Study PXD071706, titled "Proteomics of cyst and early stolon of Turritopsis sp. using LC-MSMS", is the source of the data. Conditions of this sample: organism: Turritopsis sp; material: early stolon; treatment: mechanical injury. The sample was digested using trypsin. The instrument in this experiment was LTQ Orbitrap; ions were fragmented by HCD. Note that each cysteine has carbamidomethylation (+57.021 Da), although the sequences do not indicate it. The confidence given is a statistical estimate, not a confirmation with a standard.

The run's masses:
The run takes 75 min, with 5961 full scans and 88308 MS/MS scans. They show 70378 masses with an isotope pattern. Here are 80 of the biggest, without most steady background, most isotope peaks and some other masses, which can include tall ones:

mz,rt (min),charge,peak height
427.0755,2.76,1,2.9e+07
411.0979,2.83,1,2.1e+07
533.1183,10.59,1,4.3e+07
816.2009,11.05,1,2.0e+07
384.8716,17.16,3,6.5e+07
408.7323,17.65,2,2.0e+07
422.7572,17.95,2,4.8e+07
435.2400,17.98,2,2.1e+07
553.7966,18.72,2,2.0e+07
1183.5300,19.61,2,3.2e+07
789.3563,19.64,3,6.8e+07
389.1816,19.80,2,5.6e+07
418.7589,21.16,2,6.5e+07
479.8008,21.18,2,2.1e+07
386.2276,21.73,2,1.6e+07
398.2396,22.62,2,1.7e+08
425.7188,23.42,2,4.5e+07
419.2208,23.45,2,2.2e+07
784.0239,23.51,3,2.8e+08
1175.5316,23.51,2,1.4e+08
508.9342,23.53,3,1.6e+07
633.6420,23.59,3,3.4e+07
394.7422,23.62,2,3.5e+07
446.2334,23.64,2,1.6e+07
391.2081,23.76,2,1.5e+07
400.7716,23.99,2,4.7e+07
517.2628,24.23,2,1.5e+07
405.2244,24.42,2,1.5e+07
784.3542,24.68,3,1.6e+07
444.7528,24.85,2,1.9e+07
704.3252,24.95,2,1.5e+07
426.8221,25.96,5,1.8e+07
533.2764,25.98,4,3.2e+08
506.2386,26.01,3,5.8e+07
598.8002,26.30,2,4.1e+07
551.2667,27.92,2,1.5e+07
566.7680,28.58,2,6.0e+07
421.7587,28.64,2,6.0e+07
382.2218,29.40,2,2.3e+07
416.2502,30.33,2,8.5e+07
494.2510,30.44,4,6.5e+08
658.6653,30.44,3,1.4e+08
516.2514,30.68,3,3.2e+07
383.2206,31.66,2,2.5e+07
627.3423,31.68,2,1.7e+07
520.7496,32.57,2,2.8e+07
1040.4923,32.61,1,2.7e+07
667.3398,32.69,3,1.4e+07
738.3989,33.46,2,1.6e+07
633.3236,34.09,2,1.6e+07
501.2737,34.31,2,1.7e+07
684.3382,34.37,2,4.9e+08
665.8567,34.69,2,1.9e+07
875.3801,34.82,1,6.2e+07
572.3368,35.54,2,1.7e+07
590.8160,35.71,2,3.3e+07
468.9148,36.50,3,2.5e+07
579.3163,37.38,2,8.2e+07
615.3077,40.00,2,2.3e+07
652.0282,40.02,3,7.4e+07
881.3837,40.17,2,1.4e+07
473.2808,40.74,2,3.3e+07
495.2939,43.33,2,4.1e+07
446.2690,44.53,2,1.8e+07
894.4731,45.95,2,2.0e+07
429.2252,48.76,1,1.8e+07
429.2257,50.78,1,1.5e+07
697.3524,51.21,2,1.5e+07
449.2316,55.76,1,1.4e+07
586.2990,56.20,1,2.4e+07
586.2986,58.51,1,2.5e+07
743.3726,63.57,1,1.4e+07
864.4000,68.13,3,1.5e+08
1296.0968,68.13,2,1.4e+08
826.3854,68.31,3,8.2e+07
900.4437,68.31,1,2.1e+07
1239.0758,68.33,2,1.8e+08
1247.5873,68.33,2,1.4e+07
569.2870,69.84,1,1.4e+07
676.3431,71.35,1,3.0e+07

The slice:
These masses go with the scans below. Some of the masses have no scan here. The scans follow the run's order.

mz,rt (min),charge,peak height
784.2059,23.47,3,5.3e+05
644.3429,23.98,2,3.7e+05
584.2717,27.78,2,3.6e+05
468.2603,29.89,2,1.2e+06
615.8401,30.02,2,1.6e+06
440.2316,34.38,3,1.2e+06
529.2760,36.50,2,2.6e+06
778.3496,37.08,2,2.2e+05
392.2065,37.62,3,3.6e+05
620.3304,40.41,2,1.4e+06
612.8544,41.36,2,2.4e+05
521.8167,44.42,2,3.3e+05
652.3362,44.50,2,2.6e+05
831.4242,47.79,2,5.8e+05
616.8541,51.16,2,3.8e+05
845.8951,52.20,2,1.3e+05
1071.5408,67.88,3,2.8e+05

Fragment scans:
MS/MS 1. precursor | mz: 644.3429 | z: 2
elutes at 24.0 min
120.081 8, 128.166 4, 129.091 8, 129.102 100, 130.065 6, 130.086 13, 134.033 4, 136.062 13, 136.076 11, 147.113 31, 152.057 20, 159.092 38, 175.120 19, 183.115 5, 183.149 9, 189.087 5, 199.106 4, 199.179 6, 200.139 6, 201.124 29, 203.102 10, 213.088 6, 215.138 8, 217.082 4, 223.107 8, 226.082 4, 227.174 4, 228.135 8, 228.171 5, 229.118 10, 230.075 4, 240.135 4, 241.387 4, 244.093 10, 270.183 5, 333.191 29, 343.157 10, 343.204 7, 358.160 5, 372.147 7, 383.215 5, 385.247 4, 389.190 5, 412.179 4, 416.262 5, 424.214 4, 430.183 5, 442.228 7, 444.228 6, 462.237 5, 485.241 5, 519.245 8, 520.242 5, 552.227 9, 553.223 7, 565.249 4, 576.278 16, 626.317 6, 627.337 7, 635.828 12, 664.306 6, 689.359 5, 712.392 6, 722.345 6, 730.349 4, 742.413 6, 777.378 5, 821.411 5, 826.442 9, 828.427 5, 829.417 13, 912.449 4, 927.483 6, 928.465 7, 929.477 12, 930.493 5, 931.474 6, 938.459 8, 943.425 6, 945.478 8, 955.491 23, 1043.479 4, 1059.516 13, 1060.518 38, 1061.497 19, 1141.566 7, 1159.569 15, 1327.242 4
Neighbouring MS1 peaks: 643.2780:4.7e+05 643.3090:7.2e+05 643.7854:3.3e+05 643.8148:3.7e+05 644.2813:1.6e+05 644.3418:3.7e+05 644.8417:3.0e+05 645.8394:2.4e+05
Match: KVDQQINEWK - 99%
Labelled peaks: y1-H2O (129.102) | y1-NH3 (130.086) | y1 (147.113) | Imm-W (159.092) | b2 (228.171) | y2 (333.191) | b3 (343.204) | y3-H2O (444.228) | y3 (462.237) | y4 (576.278) | precursor-NH3++ (635.828) | y5 (689.359) | b6 (712.392) | b7 (826.442) | y7-H2O (927.483) | y7-NH3 (928.465) | b8-NH3 (938.459) | y7 (945.478) | b8 (955.491) | y8-NH3 (1043.479) | y8 (1060.518) | b9 (1141.566) | y9 (1159.569)

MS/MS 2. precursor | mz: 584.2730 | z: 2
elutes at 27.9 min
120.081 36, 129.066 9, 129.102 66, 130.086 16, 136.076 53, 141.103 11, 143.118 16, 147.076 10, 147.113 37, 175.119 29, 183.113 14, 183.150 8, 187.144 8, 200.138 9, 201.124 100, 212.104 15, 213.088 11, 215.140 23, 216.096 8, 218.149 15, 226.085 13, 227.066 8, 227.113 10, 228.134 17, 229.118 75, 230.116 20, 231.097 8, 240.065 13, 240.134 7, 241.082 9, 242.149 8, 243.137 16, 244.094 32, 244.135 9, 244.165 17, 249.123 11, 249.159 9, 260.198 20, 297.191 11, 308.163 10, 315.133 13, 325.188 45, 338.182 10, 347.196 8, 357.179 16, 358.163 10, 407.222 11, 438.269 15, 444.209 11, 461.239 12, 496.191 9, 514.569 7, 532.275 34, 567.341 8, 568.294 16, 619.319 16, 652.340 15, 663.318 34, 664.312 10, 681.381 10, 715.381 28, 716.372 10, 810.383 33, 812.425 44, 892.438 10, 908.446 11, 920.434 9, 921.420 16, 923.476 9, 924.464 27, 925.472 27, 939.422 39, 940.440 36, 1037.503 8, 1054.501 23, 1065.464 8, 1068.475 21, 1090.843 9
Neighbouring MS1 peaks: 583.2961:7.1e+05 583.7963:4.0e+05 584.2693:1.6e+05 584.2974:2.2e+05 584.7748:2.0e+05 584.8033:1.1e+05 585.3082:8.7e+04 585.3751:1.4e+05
Match: VEEFMANEAK - 99%
Labelled peaks: Imm-F (120.081) | y1-H2O (129.102) | y1-NH3 (130.086) | y1 (147.113) | y2-H2O (200.138) | a2 (201.124) | y2 (218.149) | b2 (229.118) | internal ANE (315.133) | y3 (347.196) | b3 (358.163) | y4-NH3 (444.209) | y4 (461.239) | y5 (532.275) | y6 (663.318) | y7 (810.383) | y8-H2O (921.420) | y8 (939.422) | y9 (1068.475)

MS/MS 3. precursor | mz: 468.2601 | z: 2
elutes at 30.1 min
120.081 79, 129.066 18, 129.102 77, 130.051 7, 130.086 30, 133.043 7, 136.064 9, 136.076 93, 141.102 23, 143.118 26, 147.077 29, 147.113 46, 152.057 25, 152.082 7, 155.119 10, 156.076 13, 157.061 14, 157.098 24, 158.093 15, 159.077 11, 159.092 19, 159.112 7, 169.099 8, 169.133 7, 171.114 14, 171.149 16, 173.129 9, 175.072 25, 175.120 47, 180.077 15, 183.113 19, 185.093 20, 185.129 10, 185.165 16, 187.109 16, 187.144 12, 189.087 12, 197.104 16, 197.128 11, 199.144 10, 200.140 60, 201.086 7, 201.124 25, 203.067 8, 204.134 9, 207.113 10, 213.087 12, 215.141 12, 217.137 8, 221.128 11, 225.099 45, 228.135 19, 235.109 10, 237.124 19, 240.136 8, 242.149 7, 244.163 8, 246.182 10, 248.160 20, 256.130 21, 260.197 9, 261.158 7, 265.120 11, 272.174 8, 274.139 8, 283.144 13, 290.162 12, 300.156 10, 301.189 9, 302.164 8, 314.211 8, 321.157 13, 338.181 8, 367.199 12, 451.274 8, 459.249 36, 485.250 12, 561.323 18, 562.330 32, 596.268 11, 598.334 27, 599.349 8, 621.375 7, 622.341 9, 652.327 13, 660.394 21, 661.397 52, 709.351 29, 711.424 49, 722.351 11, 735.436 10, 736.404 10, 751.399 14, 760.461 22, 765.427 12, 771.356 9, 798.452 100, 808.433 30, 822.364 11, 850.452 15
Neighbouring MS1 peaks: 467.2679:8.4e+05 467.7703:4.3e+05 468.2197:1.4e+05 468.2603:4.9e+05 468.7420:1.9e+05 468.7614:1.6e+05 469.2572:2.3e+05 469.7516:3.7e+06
Match: HSLIFYR - 95%
Labelled peaks: Imm-F (120.081) | Imm-Y (136.076) | y1-NH3 (158.093) | y1 (175.120) | a2 (197.104) | b2 (225.099) | y2-NH3 (321.157) | b3 (338.181) | b4 (451.274) | precursor-H2O++ (459.249) | y3 (485.250) | b5 (598.334) | y5 (711.424) | y6 (798.452)

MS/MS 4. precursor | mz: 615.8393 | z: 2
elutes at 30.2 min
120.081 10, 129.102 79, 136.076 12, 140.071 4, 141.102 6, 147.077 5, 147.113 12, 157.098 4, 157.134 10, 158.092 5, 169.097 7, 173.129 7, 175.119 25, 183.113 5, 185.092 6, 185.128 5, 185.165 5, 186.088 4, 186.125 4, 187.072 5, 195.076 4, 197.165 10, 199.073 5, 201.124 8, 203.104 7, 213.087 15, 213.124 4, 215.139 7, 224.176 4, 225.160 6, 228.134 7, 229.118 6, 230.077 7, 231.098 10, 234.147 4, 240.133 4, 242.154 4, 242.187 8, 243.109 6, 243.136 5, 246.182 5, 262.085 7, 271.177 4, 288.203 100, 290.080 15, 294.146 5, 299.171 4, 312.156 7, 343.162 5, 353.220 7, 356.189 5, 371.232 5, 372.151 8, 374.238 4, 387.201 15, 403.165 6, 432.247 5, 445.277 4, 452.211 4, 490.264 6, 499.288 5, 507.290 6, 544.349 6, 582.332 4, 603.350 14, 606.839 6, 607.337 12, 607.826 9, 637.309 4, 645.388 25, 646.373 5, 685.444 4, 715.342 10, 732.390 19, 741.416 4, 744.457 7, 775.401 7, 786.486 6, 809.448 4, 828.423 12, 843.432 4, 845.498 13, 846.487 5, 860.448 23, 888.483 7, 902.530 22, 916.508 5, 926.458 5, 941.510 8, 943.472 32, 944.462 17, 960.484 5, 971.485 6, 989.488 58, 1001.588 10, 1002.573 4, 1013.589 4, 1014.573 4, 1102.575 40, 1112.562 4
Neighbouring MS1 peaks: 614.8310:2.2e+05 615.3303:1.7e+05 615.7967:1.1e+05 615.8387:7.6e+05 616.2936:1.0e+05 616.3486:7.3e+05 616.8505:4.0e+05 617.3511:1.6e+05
Match: KLQ(deam)QEISDLR - 99%
Labelled peaks: y1-NH3 (158.092) | y1 (175.119) | b2-H2O (224.176) | b2-NH3 (225.160) | b2 (242.187) | y2-NH3 (271.177) | y2 (288.203) | b3-H2O (353.220) | b3 (371.232) | y4 (490.264) | b4 (499.288) | y5 (603.350) | precursor-H2O++ (606.839) | y6 (732.390) | b6 (741.416) | y7 (860.448) | b8 (943.472) | y8-H2O (971.485) | y8 (989.488) | y9 (1102.575)

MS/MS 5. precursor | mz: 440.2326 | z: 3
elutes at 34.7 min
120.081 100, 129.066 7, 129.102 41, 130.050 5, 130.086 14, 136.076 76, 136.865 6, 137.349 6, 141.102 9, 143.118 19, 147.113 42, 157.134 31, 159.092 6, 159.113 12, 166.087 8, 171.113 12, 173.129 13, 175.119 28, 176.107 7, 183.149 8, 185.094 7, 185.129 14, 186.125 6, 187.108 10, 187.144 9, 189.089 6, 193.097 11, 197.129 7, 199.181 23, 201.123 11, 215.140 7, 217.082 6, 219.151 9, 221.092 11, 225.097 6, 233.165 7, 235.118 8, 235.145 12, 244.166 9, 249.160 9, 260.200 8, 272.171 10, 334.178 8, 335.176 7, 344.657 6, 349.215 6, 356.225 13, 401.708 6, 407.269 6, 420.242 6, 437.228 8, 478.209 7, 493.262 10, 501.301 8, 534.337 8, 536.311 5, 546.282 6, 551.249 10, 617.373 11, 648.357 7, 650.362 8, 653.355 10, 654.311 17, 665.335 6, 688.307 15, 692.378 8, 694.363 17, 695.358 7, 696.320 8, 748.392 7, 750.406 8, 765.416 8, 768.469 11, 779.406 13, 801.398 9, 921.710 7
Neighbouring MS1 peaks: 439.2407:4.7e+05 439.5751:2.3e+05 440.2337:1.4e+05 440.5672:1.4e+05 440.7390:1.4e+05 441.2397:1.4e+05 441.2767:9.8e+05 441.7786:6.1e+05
Match: LGYLALHSEMGK - 99%
Labelled peaks: y1-H2O (129.102) | y1-NH3 (130.086) | Imm-Y (136.076) | a2 (143.118) | y1 (147.113) | b2 (171.113) | y2-H2O (186.125) | y2-NH3 (187.108) | b3 (334.178) | y3 (335.176) | y6++ (344.657) | y9++ (493.262) | y5 (551.249) | y6 (688.307) | y7 (801.398)

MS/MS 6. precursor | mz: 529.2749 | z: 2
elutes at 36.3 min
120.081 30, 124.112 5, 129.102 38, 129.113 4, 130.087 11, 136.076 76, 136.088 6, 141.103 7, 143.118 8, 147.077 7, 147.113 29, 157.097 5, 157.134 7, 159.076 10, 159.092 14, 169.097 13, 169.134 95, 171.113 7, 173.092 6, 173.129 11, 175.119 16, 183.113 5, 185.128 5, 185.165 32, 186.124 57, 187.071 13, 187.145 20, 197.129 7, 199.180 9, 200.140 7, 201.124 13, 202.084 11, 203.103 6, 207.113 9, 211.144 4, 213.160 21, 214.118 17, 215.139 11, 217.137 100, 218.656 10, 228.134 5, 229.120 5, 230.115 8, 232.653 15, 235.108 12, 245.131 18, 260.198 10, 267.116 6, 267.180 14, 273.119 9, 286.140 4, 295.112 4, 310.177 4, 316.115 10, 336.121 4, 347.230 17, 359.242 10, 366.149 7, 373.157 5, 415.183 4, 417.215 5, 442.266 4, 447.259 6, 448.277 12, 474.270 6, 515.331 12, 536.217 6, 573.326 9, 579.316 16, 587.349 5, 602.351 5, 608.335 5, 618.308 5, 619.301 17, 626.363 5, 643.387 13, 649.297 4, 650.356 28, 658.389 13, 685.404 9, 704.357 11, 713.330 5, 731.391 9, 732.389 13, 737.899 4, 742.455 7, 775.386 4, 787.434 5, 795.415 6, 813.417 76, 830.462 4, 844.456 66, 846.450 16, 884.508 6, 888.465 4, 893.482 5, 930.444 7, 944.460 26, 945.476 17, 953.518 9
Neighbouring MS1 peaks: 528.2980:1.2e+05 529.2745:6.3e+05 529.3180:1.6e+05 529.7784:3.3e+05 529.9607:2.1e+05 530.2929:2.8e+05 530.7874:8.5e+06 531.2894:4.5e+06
Match: IMYAMTSIK - 99%
Labelled peaks: y1-H2O (129.102) | y1-NH3 (130.087) | Imm-Y (136.076) | y1 (147.113) | a2 (217.137) | b2 (245.131) | y2 (260.198) | y3 (347.230) | internal MYA (366.149) | y4 (448.277) | y5 (579.316) | y6 (650.356) | y7-H2O (795.415) | y7 (813.417) | y8 (944.460)

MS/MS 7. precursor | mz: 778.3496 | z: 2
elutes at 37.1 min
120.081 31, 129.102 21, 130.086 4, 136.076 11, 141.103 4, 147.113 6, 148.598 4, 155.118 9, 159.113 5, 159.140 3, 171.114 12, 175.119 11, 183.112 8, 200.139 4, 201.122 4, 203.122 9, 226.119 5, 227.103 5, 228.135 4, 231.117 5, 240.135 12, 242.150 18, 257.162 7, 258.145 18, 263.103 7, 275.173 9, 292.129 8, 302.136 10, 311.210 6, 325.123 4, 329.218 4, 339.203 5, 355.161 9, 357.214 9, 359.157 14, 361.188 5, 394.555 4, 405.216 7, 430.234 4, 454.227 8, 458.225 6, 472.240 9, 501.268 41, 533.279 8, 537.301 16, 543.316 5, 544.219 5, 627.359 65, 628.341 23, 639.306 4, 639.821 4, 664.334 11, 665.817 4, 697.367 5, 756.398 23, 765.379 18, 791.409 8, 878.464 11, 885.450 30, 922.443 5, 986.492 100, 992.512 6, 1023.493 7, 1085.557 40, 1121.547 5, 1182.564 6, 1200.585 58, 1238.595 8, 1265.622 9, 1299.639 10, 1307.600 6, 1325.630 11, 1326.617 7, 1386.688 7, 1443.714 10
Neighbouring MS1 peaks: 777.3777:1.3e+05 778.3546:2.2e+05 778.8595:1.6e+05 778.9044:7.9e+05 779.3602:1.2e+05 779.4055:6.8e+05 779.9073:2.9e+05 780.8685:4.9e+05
Match: GDFDENITYPEQK - 99%
Labelled peaks: Imm-F (120.081) | y1-H2O (129.102) | y1-NH3 (130.086) | Imm-Y (136.076) | y1 (147.113) | y2-H2O (257.162) | y2-NH3 (258.145) | y2 (275.173) | a3 (292.129) | y4 (501.268) | y5 (664.334) | y6 (765.379) | y7 (878.464) | y8 (992.512) | y9 (1121.547)

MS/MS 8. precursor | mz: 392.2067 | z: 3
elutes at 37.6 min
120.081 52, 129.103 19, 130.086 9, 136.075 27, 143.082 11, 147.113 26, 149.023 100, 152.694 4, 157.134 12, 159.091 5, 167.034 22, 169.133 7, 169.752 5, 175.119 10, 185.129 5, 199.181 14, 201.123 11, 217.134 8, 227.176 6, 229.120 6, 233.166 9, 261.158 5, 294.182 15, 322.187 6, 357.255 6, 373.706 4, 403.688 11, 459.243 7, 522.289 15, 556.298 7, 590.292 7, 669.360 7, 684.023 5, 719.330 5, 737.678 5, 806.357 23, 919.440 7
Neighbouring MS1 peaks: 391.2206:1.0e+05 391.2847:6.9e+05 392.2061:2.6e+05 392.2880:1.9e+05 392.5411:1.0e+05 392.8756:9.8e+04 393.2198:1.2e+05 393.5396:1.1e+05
Match: AAILSEMHFR - 99%
Labelled peaks: Imm-F (120.081) | b2 (143.082) | y1 (175.119) | y2 (322.187) | y6++ (403.688) | y3 (459.243) | y4 (590.292) | y5 (719.330) | y6 (806.357) | y7 (919.440)

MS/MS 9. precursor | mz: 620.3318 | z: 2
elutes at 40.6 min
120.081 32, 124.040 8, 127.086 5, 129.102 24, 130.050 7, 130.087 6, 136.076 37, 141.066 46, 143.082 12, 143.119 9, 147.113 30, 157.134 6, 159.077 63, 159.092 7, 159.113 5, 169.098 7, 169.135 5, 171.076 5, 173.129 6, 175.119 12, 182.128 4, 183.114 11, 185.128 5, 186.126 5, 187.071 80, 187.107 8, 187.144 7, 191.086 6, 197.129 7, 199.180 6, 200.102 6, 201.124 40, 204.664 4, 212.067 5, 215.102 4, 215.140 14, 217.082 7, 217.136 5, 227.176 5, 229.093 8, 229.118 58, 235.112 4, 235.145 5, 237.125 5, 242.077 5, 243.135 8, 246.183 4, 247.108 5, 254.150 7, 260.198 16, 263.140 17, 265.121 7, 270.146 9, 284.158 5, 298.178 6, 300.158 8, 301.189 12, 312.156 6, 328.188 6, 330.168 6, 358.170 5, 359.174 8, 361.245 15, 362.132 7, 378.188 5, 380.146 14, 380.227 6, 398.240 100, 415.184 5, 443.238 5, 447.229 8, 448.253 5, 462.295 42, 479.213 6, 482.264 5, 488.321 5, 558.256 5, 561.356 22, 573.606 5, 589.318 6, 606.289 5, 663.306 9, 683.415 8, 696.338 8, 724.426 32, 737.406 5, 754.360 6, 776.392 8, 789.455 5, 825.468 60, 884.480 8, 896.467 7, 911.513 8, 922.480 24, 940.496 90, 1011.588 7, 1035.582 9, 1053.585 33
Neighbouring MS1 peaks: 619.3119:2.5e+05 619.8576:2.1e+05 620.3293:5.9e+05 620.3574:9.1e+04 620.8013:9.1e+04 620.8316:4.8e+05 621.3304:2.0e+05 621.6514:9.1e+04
Match: GEIDTYVTTLK - 99%
Labelled peaks: y1-H2O (129.102) | y1-NH3 (130.087) | Imm-Y (136.076) | y1 (147.113) | a2 (159.077) | internal VT-CO (173.129) | internal VT-H2O (183.114) | b2 (187.071) | internal TL-CO (187.144) | internal TL-H2O (197.129) | internal VT (201.124) | internal TL (215.140) | internal DT (217.082) | internal ID (229.118) | internal YV-CO (235.145) | internal TY-CO (237.125) | internal EI (243.135) | internal TY-H2O (247.108) | y2 (260.198) | internal YV (263.140) | internal TY (265.121) | b3 (300.158) | internal IDT-H2O (312.156) | internal IDT (330.168) | y3 (361.245) | internal DTY (380.146) | b4 (415.184) | y4 (462.295) | internal DTYV (479.213) | y5 (561.356) | y6 (724.426) | y7 (825.468) | y8-H2O (922.480) | y8 (940.496) | y9-H2O (1035.582) | y9 (1053.585)

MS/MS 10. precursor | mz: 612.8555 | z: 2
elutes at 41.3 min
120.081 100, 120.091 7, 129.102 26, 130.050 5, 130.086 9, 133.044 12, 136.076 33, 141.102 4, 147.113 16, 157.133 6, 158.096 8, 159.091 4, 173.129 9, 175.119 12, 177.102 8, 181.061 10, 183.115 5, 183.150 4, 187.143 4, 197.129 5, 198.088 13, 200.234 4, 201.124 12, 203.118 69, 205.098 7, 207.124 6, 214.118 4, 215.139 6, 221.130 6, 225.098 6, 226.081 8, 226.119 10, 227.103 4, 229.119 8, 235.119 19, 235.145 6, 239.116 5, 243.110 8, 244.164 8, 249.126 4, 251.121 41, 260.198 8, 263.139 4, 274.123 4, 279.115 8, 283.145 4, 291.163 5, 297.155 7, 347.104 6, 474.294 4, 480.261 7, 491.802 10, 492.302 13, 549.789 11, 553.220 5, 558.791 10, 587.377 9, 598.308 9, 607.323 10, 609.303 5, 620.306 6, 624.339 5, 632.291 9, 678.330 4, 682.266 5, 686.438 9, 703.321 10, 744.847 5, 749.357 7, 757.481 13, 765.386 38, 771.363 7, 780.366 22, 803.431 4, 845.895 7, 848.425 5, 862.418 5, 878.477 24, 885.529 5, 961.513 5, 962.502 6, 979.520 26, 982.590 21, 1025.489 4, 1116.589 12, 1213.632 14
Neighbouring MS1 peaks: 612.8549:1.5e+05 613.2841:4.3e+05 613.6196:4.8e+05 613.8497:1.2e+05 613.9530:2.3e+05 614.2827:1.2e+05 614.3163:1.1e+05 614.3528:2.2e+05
Match: QNPQAVIDVLK - 90%
Labelled peaks: y1-H2O (129.102) | y1-NH3 (130.086) | y1 (147.113) | b2-H2O (225.098) | b2-NH3 (226.081) | b2 (243.110) | y2 (260.198) | y4 (474.294) | y9++ (491.802) | y9++ 13C (492.302) | y5 (587.377) | b6-H2O (620.306) | y6 (686.438) | y7 (757.481) | b8-H2O (848.425) | y8 (885.529) | y9 (982.590)
Apparently also in the isolation window: FMADCPHTIGVEFGTR (3+), giving y1 (175.119) | b2 (279.115) | y4 (480.261) | y5 (609.303) | y7 (765.386) | y8 (878.477) | y9 (979.520) | y11 (1213.632)

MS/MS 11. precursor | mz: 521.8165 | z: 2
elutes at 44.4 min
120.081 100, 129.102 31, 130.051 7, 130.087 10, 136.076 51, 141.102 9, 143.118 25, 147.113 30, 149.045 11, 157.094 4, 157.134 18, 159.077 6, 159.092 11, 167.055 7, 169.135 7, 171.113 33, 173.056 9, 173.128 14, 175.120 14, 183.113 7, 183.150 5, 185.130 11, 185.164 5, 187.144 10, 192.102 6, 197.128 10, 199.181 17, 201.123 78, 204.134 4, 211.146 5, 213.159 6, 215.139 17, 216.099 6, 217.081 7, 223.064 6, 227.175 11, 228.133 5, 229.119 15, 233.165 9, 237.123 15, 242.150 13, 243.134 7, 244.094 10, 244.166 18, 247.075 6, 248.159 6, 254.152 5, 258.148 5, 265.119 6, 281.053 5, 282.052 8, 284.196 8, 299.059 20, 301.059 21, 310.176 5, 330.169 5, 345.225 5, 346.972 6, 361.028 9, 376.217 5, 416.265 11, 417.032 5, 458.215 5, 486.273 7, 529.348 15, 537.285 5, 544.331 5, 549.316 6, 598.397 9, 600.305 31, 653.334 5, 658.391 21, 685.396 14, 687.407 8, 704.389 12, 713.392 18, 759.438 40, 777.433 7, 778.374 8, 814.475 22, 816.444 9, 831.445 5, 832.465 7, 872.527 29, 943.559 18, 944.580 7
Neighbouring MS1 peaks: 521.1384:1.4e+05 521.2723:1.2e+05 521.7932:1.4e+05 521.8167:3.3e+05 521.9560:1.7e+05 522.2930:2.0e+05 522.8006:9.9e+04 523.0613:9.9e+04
Match: VALTELALGR - 99%
Labelled peaks: a2 (143.118) | b2 (171.113) | y1 (175.120) | b3 (284.196) | y3 (345.225) | y4 (416.265) | y5 (529.348) | y6 (658.391) | y7 (759.438) | y8 (872.527) | y9 (943.559)

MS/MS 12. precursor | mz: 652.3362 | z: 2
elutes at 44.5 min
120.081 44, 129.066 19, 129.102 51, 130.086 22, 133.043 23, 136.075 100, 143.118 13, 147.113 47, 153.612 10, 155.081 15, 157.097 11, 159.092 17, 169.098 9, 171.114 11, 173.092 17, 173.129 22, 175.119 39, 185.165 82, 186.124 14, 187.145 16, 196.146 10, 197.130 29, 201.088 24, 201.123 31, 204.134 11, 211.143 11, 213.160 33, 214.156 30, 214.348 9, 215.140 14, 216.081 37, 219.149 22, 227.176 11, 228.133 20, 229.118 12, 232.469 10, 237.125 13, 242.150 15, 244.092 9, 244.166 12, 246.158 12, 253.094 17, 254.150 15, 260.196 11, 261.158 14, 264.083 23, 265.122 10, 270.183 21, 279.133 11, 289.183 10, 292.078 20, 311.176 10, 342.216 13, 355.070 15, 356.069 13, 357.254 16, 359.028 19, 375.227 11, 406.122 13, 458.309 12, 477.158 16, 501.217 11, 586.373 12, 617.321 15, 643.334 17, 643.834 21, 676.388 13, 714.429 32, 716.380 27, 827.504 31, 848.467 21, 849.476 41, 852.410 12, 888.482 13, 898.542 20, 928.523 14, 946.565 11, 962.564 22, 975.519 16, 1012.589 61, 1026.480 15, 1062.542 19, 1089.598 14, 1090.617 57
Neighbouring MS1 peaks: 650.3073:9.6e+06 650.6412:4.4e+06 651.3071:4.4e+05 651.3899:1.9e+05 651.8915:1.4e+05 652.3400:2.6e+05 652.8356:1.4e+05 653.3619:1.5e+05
Match: CMNALQQVLAR - 99%
Labelled peaks: a1 (133.043) | y1 (175.119) | y2 (246.158) | a2 (264.083) | b2 (292.078) | y3-NH3 (342.216) | b3 (406.122) | y4 (458.309) | b4 (477.158) | y5 (586.373) | precursor-H2O++ (643.334) | precursor-H2O++ 13C (643.834) | y6 (714.429) | y7 (827.504) | y8 (898.542) | y9 (1012.589)

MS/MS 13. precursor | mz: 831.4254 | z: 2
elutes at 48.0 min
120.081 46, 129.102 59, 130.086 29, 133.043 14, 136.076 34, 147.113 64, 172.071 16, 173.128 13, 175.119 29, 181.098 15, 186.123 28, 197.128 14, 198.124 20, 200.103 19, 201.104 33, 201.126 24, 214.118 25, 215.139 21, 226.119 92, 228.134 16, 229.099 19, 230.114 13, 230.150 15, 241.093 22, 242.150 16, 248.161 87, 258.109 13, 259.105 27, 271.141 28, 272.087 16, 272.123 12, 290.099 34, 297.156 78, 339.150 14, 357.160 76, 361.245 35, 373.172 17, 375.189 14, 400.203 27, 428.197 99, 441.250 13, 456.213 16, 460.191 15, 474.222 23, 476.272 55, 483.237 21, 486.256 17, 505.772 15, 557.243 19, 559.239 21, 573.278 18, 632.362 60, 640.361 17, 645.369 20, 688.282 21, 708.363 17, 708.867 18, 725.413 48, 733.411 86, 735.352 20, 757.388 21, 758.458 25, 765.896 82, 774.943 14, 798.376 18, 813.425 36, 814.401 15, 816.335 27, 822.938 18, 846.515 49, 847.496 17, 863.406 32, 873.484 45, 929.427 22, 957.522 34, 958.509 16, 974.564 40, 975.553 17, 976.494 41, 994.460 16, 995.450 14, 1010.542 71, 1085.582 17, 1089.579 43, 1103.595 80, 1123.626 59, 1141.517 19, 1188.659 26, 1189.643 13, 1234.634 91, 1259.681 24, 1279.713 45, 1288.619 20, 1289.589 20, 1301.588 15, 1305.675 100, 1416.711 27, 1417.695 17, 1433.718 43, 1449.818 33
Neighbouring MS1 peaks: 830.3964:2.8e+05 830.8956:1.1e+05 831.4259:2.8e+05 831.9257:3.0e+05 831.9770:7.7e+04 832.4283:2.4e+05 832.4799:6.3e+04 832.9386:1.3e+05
Match: MPQAMEQLTGVDITK - 99%
Labelled peaks: y1-H2O (129.102) | y1-NH3 (130.086) | y1 (147.113) | internal LT-H2O (197.128) | internal PQ-CO (198.124) | internal QA (200.103) | a2 (201.104) | internal LT (215.139) | internal PQ (226.119) | b2 (229.099) | internal EQ-CO (230.114) | y2-H2O (230.150) | internal QL (242.150) | y2 (248.161) | internal EQ (258.109) | internal GVD (272.123) | internal PQA (297.156) | b3-H2O (339.150) | b3 (357.160) | y3 (361.245) | internal TGVD (373.172) | a4 (400.203) | b4 (428.197) | y4 (476.272) | internal PQAME (557.243) | b5 (559.239) | y6 (632.362) | b6 (688.282) | y13-H2O++ (708.363) | y13-H2O++ 13C (708.867) | y7 (733.411) | y14-NH3++ (757.388) | y14++ (765.896) | b7 (816.335) | b8 (929.427) | y9-NH3 (957.522) | y10-H2O (1085.582) | y10 (1103.595) | y11 (1234.634) | b12 (1301.588) | y12 (1305.675) | y13-NH3 (1416.711)

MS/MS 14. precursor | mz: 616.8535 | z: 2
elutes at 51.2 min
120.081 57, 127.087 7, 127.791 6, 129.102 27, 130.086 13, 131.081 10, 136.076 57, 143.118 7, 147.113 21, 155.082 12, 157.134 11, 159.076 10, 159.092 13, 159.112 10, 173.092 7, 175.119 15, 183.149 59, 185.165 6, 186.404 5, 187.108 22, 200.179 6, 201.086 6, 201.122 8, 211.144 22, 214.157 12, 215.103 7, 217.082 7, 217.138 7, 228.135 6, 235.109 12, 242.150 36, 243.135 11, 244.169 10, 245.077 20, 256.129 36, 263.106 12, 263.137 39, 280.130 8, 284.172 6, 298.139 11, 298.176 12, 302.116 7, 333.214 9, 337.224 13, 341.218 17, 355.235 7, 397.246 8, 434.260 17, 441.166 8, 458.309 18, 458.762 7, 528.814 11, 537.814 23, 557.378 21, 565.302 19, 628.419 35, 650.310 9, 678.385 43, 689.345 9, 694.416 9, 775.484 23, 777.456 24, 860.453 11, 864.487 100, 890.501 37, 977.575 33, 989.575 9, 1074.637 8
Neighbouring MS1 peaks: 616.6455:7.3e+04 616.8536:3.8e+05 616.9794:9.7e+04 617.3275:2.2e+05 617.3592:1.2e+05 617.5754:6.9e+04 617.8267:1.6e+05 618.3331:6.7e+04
Match: TGPLSVLMTSVK - 99%
Labelled peaks: y1-H2O (129.102) | y1-NH3 (130.086) | a2 (131.081) | y1 (147.113) | b2 (159.076) | a3 (228.135) | b3 (256.129) | internal PLS (298.176) | y3 (333.214) | internal PLSV (397.246) | y4 (434.260) | y10-H2O++ (528.814) | y10++ (537.814) | y5 (565.302) | y6 (678.385) | y7 (777.456) | y8 (864.487) | y9 (977.575) | y10 (1074.637)

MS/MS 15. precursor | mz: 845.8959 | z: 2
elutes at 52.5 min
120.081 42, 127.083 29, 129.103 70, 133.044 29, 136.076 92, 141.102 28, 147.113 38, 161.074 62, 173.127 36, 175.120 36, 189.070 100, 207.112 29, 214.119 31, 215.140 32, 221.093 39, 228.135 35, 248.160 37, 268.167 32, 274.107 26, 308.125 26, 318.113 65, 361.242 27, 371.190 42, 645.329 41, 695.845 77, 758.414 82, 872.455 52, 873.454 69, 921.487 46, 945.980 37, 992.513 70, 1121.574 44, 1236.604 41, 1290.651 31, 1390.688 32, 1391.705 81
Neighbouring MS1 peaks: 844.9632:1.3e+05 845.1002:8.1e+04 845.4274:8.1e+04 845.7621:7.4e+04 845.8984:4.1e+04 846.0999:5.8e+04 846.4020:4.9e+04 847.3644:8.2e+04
Match: YGSFDEAYLDLANGR - 99%
Labelled peaks: Imm-F (120.081) | Imm-Y (136.076) | y1 (175.120) | b2 (221.093) | b3 (308.125) | y6 (645.329) | y7 (758.414) | y8 (921.487) | y9 (992.513) | y10 (1121.574) | y11 (1236.604)

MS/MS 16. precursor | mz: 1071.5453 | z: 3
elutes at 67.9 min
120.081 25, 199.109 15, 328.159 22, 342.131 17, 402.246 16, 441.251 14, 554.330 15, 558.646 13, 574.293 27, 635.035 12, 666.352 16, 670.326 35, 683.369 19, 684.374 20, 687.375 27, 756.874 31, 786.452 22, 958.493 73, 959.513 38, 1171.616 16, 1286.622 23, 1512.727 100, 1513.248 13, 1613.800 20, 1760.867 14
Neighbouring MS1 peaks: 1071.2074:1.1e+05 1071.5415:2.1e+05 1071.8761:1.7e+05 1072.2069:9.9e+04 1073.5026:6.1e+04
Match: AGAQLLEPIMNVDVFTPEDNVGDVIGDLNR as its M+1 isotope - 85% / AGAQLLEPIMN(deam)VDVFTPEDNVGDVIGDLNR - 5%
The extra dalton could be deamidation or an isotope peak.
Labelled peaks (first sequence): Imm-F (120.081) | internal TP (199.109) | b4 (328.159) | internal PED (342.131) | y3 (402.246) | b5 (441.251) | b6 (554.330) | y5 (574.293) | b7-NH3 (666.352) | internal PIMNVD (670.326) | b7 (683.369) | b7 13C (684.374) | y6 (687.375) | y14++ (756.874) | y7 (786.452) | y9 (958.493) | y11 (1171.616) | y12 (1286.622) | y14 (1512.727) | y15 (1613.800) | y16 (1760.867)

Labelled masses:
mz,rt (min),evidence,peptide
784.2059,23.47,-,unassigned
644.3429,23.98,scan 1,KVDQQINEWK
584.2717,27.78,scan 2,VEEFMANEAK
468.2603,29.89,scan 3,HSLIFYR
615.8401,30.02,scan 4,KLQ(deam)QEISDLR
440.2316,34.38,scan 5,LGYLALHSEMGK
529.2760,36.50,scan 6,IMYAMTSIK
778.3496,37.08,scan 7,GDFDENITYPEQK
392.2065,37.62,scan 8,AAILSEMHFR
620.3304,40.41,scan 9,GEIDTYVTTLK
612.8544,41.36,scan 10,QNPQAVIDVLK
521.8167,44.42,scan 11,VALTELALGR
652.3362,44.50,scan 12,CMNALQQVLAR
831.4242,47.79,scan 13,MPQAMEQLTGVDITK
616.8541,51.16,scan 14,TGPLSVLMTSVK
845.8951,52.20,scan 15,YGSFDEAYLDLANGR
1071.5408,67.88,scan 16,AGAQLLEPIMNVDVFTPEDNVGDVIGDLNR as its M+1 isotope